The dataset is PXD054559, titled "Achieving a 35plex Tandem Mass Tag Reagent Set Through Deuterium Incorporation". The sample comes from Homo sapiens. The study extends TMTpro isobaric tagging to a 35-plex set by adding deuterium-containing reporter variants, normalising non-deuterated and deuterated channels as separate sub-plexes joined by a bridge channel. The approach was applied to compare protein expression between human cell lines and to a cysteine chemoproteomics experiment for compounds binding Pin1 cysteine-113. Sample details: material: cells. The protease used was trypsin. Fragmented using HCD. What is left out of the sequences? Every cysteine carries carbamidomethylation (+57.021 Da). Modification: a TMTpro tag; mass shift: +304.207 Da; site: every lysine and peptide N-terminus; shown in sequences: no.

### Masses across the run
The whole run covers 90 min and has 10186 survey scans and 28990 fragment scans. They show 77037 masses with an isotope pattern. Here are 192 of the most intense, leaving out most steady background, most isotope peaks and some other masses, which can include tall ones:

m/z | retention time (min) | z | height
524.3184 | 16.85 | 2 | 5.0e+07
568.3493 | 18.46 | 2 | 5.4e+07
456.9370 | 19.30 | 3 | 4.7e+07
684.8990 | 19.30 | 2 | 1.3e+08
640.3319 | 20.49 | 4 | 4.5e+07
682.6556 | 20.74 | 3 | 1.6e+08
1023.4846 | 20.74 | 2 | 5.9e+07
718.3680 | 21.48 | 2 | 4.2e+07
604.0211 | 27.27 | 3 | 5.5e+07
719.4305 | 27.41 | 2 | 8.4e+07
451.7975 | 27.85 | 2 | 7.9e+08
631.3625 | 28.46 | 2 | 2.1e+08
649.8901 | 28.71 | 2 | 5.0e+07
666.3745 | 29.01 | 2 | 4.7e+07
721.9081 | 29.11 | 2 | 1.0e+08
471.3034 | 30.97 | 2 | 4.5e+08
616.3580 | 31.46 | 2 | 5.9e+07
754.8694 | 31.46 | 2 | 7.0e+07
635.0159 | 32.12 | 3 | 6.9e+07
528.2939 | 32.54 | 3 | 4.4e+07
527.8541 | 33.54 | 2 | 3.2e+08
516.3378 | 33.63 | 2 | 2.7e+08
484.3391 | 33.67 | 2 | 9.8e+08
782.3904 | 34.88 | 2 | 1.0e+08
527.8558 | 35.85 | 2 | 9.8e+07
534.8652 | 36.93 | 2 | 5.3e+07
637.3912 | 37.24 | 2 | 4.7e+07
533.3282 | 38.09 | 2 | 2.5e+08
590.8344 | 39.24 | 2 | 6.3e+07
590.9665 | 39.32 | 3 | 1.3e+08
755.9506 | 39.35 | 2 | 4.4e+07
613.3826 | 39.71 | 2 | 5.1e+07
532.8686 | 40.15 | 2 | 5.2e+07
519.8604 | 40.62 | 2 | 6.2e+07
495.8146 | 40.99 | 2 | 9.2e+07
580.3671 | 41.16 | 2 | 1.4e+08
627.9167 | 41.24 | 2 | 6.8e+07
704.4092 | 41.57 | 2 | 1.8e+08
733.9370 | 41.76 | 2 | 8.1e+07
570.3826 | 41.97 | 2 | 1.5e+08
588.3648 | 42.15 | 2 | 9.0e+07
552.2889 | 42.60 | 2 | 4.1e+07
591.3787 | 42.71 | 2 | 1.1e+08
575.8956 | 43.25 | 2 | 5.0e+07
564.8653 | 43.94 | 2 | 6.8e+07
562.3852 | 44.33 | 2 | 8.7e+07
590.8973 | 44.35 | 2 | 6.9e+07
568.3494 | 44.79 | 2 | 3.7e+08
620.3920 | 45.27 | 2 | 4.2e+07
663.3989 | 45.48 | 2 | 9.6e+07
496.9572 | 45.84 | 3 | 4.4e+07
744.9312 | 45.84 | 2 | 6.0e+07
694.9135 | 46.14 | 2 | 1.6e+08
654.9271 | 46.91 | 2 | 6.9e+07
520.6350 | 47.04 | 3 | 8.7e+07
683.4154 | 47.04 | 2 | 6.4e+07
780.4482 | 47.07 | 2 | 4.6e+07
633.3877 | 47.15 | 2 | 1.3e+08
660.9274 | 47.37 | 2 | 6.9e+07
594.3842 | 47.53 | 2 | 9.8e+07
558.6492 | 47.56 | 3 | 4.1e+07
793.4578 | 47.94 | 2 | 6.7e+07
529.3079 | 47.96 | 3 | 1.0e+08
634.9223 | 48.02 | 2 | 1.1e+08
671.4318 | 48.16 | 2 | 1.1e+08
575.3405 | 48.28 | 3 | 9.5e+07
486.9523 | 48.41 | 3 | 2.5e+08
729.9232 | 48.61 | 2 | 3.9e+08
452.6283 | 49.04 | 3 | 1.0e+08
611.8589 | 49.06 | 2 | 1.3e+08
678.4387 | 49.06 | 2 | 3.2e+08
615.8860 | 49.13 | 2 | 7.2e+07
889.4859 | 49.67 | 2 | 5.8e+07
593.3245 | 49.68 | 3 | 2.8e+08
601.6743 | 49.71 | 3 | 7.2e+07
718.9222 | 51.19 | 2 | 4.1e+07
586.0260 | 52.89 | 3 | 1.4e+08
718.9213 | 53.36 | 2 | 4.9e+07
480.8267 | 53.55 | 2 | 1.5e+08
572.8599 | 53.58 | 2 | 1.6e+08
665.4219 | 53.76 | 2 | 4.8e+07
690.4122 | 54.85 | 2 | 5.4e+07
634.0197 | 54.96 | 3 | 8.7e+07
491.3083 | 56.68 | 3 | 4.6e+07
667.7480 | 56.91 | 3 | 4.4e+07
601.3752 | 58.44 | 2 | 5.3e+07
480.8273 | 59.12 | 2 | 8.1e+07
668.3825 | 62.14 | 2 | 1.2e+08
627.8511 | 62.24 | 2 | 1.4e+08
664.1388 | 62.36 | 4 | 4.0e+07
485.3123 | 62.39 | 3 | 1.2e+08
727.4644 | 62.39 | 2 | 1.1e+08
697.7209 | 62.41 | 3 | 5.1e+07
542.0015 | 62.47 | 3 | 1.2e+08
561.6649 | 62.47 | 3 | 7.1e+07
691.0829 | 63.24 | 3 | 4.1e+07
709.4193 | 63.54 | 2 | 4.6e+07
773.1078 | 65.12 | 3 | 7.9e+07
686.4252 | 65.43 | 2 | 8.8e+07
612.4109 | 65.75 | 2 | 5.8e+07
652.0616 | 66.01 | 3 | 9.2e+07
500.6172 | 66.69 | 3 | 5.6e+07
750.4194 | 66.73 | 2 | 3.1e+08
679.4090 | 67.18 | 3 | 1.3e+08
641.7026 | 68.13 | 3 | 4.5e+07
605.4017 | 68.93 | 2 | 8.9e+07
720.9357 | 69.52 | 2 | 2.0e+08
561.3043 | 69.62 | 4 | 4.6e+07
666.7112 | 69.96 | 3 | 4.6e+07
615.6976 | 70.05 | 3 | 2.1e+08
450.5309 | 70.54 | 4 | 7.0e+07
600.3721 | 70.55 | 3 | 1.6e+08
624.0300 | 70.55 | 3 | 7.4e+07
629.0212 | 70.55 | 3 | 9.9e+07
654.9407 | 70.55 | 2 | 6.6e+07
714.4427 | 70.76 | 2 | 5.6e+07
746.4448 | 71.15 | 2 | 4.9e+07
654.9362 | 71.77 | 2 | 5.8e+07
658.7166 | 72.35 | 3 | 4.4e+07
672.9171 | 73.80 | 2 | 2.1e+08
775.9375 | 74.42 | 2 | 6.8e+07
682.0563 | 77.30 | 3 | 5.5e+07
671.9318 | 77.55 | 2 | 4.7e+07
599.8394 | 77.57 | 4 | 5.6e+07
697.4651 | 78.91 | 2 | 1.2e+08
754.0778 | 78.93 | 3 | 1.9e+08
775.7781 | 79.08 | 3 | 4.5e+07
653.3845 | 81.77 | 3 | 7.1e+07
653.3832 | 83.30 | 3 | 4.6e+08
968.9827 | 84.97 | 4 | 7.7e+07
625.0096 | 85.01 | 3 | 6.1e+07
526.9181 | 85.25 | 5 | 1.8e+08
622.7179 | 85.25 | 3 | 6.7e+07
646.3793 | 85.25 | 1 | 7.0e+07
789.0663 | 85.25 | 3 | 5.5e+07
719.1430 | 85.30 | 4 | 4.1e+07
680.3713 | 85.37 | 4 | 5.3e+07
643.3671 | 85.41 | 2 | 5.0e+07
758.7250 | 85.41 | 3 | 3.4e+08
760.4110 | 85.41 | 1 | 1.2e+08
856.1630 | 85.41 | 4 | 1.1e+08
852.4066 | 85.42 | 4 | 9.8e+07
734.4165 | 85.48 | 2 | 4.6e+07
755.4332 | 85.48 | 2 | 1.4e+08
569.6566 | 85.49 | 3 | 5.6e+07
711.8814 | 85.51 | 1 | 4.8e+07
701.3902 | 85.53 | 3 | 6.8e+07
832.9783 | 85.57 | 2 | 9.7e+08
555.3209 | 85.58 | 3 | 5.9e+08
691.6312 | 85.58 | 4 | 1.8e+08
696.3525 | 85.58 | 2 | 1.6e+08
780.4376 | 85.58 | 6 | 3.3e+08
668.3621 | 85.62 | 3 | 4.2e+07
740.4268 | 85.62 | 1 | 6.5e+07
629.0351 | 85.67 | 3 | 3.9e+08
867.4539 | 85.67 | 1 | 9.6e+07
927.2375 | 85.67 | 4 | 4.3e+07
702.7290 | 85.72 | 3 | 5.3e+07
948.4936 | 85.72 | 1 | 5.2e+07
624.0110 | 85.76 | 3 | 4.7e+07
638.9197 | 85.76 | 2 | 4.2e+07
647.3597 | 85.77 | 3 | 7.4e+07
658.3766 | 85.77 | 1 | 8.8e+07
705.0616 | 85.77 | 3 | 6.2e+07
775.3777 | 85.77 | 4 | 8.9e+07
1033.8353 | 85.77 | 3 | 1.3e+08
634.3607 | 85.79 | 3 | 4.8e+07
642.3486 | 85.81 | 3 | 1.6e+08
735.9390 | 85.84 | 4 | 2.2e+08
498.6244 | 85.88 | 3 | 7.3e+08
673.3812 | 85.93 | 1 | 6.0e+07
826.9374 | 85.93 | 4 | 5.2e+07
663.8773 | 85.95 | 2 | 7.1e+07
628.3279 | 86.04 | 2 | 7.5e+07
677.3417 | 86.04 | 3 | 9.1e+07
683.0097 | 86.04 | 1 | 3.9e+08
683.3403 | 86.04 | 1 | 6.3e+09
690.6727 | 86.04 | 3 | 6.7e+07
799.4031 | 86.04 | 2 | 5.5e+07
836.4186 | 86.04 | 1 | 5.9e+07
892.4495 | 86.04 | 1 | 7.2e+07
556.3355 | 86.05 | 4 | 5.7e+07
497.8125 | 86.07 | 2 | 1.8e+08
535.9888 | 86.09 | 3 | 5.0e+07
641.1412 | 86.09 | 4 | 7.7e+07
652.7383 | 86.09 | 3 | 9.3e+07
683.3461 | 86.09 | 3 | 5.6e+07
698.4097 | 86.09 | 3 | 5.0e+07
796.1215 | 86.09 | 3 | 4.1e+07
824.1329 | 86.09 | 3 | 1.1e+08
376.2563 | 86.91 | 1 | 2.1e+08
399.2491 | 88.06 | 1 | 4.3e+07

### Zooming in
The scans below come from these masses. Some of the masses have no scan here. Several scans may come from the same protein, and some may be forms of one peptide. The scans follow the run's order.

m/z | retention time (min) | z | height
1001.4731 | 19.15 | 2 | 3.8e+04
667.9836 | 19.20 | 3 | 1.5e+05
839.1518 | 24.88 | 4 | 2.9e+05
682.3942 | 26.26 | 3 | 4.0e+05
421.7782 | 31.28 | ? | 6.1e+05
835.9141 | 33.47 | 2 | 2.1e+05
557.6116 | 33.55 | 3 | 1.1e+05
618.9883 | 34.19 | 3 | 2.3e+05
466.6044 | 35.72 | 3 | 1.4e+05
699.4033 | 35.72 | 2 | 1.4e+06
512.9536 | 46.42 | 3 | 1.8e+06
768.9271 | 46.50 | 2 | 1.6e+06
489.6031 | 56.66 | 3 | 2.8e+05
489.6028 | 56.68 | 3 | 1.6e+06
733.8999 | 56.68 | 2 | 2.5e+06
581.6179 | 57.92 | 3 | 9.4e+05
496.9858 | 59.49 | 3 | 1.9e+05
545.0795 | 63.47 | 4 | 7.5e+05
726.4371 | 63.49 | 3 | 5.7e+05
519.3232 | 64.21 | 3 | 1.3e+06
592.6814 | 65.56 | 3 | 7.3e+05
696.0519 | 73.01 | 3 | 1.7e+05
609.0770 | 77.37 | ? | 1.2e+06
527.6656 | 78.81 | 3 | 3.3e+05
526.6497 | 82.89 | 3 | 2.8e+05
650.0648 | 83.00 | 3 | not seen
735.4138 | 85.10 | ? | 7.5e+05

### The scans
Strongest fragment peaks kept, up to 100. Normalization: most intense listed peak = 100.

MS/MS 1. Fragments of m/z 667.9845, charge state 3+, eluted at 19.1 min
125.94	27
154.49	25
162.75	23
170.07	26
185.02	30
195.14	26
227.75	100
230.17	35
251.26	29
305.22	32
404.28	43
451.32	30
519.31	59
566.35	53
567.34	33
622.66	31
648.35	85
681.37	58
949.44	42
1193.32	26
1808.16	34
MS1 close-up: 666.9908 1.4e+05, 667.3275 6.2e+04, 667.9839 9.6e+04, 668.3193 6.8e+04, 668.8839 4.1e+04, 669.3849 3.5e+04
Peaks accounted for:
305.22	whole tag
404.28	b1
451.32	y1
519.31	b2
566.35	y2
648.35	b3
681.37	y3
949.44	b6
Peptide: VDEEGDENEDDK
ID confidence: almost certain

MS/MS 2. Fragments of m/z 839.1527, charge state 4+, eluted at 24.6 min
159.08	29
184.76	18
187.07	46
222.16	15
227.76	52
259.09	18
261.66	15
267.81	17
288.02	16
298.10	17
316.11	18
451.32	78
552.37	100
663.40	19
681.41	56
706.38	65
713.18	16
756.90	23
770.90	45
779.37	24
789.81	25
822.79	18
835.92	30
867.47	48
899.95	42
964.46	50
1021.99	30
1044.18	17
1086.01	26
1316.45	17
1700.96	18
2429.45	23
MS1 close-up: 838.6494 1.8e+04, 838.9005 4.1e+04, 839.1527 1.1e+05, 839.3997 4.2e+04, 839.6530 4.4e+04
Peaks accounted for:
159.08	internal EG-28
187.07	internal EG
259.09	internal EE
298.10	internal EEG-18
316.11	internal EEG
451.32	y1
552.37	y2
663.40	y3-18
681.41	y3
706.38	b7^2
770.90	b8^2
779.37	b4
867.47	y5
899.95	b10^2
964.46	b11^2
1086.01	b14^2
Peptide: EESEEAKEEEEGGEGEEGEETK via the M+1 peak
ID confidence: highly likely

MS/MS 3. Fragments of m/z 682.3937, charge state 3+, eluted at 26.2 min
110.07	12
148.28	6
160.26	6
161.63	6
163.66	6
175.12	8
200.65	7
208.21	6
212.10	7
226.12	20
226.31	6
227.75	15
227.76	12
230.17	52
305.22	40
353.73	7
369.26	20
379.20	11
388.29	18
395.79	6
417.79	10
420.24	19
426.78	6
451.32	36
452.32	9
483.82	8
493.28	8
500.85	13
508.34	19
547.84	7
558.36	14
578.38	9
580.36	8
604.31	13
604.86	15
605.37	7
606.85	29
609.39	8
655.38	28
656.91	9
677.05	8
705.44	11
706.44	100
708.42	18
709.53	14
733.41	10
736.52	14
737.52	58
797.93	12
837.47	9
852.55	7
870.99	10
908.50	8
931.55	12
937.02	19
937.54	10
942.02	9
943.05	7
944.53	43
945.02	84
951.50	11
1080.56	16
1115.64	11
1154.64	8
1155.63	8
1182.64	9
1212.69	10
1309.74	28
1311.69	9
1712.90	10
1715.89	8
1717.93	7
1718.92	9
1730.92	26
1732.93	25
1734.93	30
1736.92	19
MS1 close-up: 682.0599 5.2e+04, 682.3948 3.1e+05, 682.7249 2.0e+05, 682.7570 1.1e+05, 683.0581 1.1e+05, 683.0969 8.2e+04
Peaks accounted for:
305.22	whole tag
420.24	b1
426.78	b2^2
451.32	y1
547.84	b4^2
580.36	y2
604.86	b5^2
708.42	y3
733.41	b7^2
797.93	b8^2
837.47	y4
852.55	b2
Peptide: DKLENEQEK
ID confidence: highly likely

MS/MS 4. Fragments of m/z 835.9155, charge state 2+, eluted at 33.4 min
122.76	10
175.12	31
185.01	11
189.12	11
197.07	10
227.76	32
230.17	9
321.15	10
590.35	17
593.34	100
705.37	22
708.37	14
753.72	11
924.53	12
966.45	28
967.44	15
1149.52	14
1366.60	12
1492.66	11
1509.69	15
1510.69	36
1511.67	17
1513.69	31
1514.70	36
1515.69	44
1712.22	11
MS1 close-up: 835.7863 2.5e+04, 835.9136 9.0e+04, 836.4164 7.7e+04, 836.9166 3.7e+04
Peaks accounted for:
175.12	y1
321.15	y2-17
590.35	b3
593.34	y5
705.37	b4
708.37	y6
966.45	y8
1149.52	b8
Peptide: GEVDEEDAALYR
ID confidence: almost certain

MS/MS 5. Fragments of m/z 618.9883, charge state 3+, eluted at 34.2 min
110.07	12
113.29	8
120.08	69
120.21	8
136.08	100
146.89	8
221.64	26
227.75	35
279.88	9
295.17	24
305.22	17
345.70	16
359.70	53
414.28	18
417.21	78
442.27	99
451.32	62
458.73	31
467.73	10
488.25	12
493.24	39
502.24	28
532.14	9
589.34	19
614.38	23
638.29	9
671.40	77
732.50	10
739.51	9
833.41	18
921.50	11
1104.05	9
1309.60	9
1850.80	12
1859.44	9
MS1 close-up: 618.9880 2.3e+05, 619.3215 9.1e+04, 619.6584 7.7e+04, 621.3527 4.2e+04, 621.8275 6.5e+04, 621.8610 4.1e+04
Peaks accounted for:
110.07	H immonium
120.08	F immonium
136.08	Y immonium
221.64	b1^2
295.17	b2^2
305.22	whole tag
359.70	b3^2
414.28	a1
417.21	b4^2
442.27	b1
451.32	y1
458.73	b5-18^2
467.73	b5^2
502.24	b6-18^2
589.34	b2
614.38	y2
671.40	y3
833.41	b4
921.50	y5
Peptide: HFEDTSYGYK
ID confidence: almost certain

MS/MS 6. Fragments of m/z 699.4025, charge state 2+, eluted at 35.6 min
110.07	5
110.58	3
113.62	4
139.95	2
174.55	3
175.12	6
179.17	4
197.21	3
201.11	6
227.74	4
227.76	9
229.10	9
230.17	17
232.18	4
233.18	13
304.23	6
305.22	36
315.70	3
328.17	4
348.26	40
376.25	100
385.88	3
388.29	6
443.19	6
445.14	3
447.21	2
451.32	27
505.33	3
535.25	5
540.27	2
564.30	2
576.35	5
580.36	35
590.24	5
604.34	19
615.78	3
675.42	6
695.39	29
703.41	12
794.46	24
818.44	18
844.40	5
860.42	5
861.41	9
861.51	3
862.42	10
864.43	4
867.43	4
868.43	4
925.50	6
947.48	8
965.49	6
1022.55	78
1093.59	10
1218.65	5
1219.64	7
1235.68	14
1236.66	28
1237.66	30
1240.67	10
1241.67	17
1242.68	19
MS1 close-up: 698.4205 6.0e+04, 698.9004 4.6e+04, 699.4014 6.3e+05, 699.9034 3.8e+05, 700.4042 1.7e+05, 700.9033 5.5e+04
Peaks accounted for:
201.11	internal PM-28
229.10	internal PM
305.22	whole tag
328.17	internal PMV
348.26	a1
376.25	b1
443.19	internal PMVD
451.32	y1
576.35	a3
580.36	y2
604.34	b3
675.42	a4
695.39	y3
703.41	b4
794.46	y4
818.44	b5
925.50	y5
947.48	b6
1022.55	y6
Peptide: APMVDEK
ID confidence: almost certain

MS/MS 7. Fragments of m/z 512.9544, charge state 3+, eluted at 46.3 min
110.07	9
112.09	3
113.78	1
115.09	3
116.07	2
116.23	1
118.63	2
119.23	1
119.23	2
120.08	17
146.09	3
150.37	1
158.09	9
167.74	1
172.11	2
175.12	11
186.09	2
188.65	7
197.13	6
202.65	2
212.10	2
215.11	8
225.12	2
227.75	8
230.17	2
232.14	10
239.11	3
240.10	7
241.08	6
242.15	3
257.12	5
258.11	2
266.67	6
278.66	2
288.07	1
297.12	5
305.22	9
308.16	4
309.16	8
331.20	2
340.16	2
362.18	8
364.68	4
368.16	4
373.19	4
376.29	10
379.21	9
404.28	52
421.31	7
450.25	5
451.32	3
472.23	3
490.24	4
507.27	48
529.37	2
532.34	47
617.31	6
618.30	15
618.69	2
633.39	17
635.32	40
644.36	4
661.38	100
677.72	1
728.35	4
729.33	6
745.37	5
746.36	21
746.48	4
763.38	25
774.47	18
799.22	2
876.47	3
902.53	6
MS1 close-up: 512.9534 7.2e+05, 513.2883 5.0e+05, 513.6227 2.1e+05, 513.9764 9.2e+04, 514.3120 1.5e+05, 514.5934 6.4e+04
Peaks accounted for:
112.09	R-17 immonium
120.08	F immonium
158.09	y1-17
175.12	y1
186.09	internal QG
215.11	y2-17
232.14	y2
240.10	internal QE-18
242.15	internal LQ
257.12	internal QQ
258.11	internal QE
305.22	whole tag
362.18	y3-17
376.29	a1
379.21	y3
404.28	b1
450.25	y4
490.24	y5-17
507.27	y5
532.34	b2
618.30	y6-17
633.39	a3
635.32	y6
644.36	b3-17
661.38	b3
746.36	y7-17
746.48	a4
763.38	y7
774.47	b4
876.47	y8
902.53	b5
Peptide: VQELQQGAFGR
ID confidence: almost certain

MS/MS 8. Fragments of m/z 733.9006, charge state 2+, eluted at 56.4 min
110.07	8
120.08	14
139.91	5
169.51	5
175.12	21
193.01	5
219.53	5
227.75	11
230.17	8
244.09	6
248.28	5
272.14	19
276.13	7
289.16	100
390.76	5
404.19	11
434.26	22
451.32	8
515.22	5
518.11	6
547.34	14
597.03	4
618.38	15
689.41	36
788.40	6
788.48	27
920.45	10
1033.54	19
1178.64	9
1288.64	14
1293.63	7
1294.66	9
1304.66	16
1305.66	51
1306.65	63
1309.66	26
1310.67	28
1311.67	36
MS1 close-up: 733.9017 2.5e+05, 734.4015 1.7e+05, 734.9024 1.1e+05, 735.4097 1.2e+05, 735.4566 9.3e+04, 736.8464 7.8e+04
Peaks accounted for:
120.08	F immonium
175.12	y1
244.09	internal QD
272.14	y2-17
276.13	internal FQ
289.16	y2
404.19	y3
434.26	b1
515.22	y4-17
547.34	b2
618.38	b3
689.41	b4
788.48	b5
920.45	y8
1033.54	y9
1178.64	b8
Peptide: EIAAVFQDNR
ID confidence: almost certain

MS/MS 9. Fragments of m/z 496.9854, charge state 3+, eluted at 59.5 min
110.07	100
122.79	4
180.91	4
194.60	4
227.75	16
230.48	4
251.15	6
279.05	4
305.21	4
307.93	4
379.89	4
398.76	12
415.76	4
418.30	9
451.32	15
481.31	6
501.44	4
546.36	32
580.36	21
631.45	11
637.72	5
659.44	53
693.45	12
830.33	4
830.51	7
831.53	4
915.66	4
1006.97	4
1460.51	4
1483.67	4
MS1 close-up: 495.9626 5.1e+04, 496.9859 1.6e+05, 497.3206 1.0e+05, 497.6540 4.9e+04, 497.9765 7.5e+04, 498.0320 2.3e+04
Peaks accounted for:
110.07	H immonium
251.15	internal LH
305.21	whole tag
398.76	b5^2
415.76	y4^2
418.30	b1
451.32	y1
546.36	b3
580.36	y2
631.45	a4
659.44	b4
693.45	y3
830.51	y4
Peptide: LAGLHLEK
ID confidence: almost certain

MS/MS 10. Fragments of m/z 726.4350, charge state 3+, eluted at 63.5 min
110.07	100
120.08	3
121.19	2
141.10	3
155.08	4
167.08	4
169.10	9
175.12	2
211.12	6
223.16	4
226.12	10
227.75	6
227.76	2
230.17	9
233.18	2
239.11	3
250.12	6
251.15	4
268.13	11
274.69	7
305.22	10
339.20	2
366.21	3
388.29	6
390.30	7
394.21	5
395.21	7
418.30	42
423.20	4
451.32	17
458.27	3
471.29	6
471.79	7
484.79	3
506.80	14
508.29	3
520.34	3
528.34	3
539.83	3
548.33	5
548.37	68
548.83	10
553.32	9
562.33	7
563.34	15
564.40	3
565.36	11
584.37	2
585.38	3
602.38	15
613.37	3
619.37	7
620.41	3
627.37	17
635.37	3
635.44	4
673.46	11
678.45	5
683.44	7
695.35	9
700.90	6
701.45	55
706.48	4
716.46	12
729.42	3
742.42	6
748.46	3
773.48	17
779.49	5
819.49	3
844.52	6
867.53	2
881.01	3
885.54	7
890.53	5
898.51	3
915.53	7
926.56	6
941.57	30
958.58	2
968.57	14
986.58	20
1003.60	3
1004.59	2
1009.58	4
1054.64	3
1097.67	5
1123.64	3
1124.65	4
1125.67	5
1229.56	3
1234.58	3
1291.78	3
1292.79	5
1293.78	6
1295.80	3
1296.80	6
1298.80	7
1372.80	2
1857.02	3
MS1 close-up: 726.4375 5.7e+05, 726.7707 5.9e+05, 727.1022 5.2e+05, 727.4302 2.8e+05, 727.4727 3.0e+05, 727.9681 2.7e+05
Peaks accounted for:
110.07	H immonium
141.10	internal PA-28
155.08	internal GP
169.10	internal PA
211.12	internal TH-28
223.16	internal HL-28
226.12	internal PAG
239.11	internal TH
251.15	internal HL
274.69	y2^2
305.22	whole tag
339.20	internal LPAG
390.30	a1
394.21	internal PAGPA
418.30	b1
423.20	internal PSTH
451.32	y1
471.29	y7^2
471.79	y7^2 M+1
548.37	y2
553.32	b8-18^2
562.33	b8^2
584.37	b3-18
602.38	b3
673.46	a4
683.44	b4-18
701.45	b4
716.46	y4
773.48	y5
844.52	y6
867.53	b6-18
885.54	b6
941.57	y7
968.57	b7-18
986.58	b7
1123.64	b8
1124.65	b8 M+1
Peptide: LPSVPSTHLPAGPAPK
ID confidence: almost certain

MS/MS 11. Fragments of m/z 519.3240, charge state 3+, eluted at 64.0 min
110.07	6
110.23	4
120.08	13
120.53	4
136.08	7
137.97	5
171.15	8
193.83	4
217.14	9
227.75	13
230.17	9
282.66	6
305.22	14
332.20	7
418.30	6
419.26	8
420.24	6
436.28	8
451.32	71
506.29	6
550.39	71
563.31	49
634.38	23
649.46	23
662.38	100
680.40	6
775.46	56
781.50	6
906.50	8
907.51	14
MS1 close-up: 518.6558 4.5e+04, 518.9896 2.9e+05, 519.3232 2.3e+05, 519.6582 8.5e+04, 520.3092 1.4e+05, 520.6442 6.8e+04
Peaks accounted for:
305.22	whole tag
419.26	b1
451.32	y1
506.29	b2
550.39	y2
563.31	b3
634.38	a4
649.46	y3
662.38	b4
775.46	b5
906.50	b6
907.51	b6 M+1
Peptide: NSGVLMVVK via the M+1 peak
ID confidence: almost certain

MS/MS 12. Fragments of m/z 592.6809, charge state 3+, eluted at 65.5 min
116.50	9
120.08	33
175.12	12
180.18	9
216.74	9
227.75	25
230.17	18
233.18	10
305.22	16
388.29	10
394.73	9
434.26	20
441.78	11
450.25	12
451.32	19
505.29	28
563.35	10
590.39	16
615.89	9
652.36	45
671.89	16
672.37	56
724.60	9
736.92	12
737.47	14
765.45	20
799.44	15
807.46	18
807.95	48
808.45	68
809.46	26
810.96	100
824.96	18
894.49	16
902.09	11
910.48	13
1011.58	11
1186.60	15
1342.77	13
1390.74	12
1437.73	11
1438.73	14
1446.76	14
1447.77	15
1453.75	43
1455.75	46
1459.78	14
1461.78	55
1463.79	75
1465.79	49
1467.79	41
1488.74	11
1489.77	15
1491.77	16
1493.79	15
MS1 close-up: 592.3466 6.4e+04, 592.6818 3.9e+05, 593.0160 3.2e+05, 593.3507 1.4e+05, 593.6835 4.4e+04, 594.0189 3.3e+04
Peaks accounted for:
120.08	F immonium
305.22	whole tag
434.26	b1
441.78	y4^2
451.32	y1
505.29	b2
590.39	y2-17
652.36	b3
671.89	y8^2
737.47	y3-17
765.45	b4
894.49	b5
1011.58	y5
1342.77	y8
Peptide: EAFLEQFRK
ID confidence: almost certain

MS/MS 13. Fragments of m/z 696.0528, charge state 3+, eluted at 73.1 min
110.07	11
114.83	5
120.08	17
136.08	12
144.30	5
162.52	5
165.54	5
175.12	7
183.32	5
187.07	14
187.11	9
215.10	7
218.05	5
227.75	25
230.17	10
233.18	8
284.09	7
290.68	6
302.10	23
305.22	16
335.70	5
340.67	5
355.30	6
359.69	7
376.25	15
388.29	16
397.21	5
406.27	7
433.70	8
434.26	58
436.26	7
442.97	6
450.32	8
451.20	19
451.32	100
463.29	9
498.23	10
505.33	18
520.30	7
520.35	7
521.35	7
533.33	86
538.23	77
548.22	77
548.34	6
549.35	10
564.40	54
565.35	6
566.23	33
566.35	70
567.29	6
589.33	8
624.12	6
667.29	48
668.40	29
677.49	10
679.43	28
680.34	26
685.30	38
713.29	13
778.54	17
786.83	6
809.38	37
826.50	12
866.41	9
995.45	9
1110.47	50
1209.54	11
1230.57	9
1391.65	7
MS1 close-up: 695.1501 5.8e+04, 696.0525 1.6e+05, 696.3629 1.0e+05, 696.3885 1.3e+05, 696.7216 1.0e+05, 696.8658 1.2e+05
Peaks accounted for:
284.09	internal GED-18
302.10	internal GED
305.22	whole tag
376.25	b1
451.32	y1
463.29	b2
520.30	b3
564.40	y2
677.49	y3
680.34	b4
778.54	y4
809.38	b5
866.41	b6
995.45	b7
1110.47	b8
1209.54	b9
1391.65	b11-18
Peptide: ASGCEGEDVVTLLK
ID confidence: almost certain

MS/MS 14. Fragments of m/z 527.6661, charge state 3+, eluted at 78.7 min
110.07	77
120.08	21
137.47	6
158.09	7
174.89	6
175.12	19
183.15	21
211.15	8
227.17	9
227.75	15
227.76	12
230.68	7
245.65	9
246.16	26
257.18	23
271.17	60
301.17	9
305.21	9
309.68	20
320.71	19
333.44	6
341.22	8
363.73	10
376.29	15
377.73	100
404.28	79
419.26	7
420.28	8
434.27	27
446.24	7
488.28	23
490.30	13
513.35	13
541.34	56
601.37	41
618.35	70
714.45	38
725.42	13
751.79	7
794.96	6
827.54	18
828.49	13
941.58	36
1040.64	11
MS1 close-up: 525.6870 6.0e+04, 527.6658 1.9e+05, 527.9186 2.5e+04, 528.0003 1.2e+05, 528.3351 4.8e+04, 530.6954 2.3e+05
Peaks accounted for:
110.07	H immonium
158.09	y1-17
175.12	y1
227.17	internal LL
246.16	y2
271.17	b2^2
305.21	whole tag
320.71	b3^2
341.22	internal NLL
376.29	a1
377.73	b4^2
404.28	b1
434.27	b5^2
488.28	y4
513.35	a2
541.34	b2
601.37	y5
714.45	y6
827.54	y7
941.58	y8
1040.64	y9
Peptide: VHVNLLLIEAR
ID confidence: highly likely
Not ruled out: VHVNLLLLEAR (less likely)

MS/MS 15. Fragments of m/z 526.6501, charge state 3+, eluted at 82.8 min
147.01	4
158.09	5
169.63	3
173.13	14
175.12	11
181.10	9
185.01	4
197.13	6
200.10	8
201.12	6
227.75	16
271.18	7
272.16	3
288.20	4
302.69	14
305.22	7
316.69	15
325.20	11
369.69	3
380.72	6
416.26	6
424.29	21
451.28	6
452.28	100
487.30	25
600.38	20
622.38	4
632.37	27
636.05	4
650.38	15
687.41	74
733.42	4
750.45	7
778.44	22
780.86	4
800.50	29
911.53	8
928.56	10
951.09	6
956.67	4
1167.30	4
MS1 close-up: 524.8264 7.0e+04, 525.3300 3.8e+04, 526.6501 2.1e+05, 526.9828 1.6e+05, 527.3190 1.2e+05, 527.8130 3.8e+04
Peaks accounted for:
158.09	y1-17
173.13	internal IS-28
175.12	y1
200.10	internal AQ
201.12	internal IS
271.18	y2-17
272.16	internal SLA
288.20	y2
305.22	whole tag
416.26	y3
424.29	a1
452.28	b1
487.30	y4
600.38	y5
622.38	a3
632.37	b3-18
650.38	b3
687.41	y6
750.45	a4
778.44	b4
800.50	y7
911.53	y8-17
928.56	y8
Peptide: FPTQISLAQLR
ID confidence: almost certain

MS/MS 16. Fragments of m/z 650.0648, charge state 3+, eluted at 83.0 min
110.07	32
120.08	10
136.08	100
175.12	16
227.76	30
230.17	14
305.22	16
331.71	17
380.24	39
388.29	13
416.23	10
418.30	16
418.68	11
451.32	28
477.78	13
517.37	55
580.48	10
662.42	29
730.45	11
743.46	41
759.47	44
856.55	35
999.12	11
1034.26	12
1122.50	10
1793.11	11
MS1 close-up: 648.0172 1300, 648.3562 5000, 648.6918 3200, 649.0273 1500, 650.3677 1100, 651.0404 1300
Peaks accounted for:
136.08	Y immonium
331.71	y3^2
380.24	y4^2
418.30	b1
451.32	y1
517.37	b2
662.42	y3
743.46	b4
759.47	y4
856.55	b5
Peptide: LVPELYAVPPNK
ID confidence: almost certain

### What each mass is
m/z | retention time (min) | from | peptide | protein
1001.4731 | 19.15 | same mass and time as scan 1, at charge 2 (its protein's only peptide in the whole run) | VDEEGDENEDDK | PCGF5 (rests on one peptide)
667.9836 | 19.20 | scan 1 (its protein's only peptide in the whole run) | VDEEGDENEDDK | PCGF5 (rests on one peptide)
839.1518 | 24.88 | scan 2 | EESEEAKEEEEGGEGEEGEETK via the M+1 peak | NEFL
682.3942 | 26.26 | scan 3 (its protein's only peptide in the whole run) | DKLENEQEK | PHF14 (rests on one peptide)
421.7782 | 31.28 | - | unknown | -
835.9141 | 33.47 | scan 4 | GEVDEEDAALYR | RIC8A
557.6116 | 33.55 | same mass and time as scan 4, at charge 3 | GEVDEEDAALYR | RIC8A
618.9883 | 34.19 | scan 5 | HFEDTSYGYK | SESN1
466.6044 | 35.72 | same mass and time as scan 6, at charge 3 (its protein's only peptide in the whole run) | APMVDEK | SLC39A14 (or a close relative) (rests on one peptide)
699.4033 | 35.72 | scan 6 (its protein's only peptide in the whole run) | APMVDEK | SLC39A14 (or a close relative) (rests on one peptide)
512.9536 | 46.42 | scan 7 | VQELQQGAFGR | DDX54
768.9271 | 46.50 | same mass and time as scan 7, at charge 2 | VQELQQGAFGR | DDX54
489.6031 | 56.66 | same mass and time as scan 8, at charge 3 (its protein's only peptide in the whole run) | EIAAVFQDNR | MRPL10 (rests on one peptide)
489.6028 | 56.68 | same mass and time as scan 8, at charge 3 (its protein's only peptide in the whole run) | EIAAVFQDNR | MRPL10 (rests on one peptide)
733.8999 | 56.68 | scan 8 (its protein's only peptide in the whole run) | EIAAVFQDNR | MRPL10 (rests on one peptide)
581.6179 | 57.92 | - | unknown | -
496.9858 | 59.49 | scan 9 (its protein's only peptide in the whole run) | LAGLHLEK | SELENON (rests on one peptide)
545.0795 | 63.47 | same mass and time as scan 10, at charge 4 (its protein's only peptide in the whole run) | LPSVPSTHLPAGPAPK | CHMP4A (rests on one peptide)
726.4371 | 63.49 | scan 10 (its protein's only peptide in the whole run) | LPSVPSTHLPAGPAPK | CHMP4A (rests on one peptide)
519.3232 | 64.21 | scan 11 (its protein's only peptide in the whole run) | NSGVLMVVK via the M+1 peak | CMC1 (rests on one peptide)
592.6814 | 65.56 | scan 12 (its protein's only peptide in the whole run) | EAFLEQFRK | TUBG1 (rests on one peptide)
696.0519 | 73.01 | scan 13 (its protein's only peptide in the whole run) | ASGCEGEDVVTLLK | HK2 (rests on one peptide)
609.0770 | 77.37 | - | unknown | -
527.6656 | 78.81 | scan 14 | VHVNLLLIEAR | SESN1 (or a close relative)
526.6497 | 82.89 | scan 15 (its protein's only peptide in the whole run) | FPTQISLAQLR | TRIM24 (rests on one peptide)
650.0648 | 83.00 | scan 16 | LVPELYAVPPNK | PHKA2
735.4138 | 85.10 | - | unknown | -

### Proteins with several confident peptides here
- Scans 5 and 14: 2 peptides of Sestrin-1 (SESN1, Q9Y6P5). These scans cover residues 328-337 and 465-475 of its 492 residues. 1 of the peptides could also come from a close relative.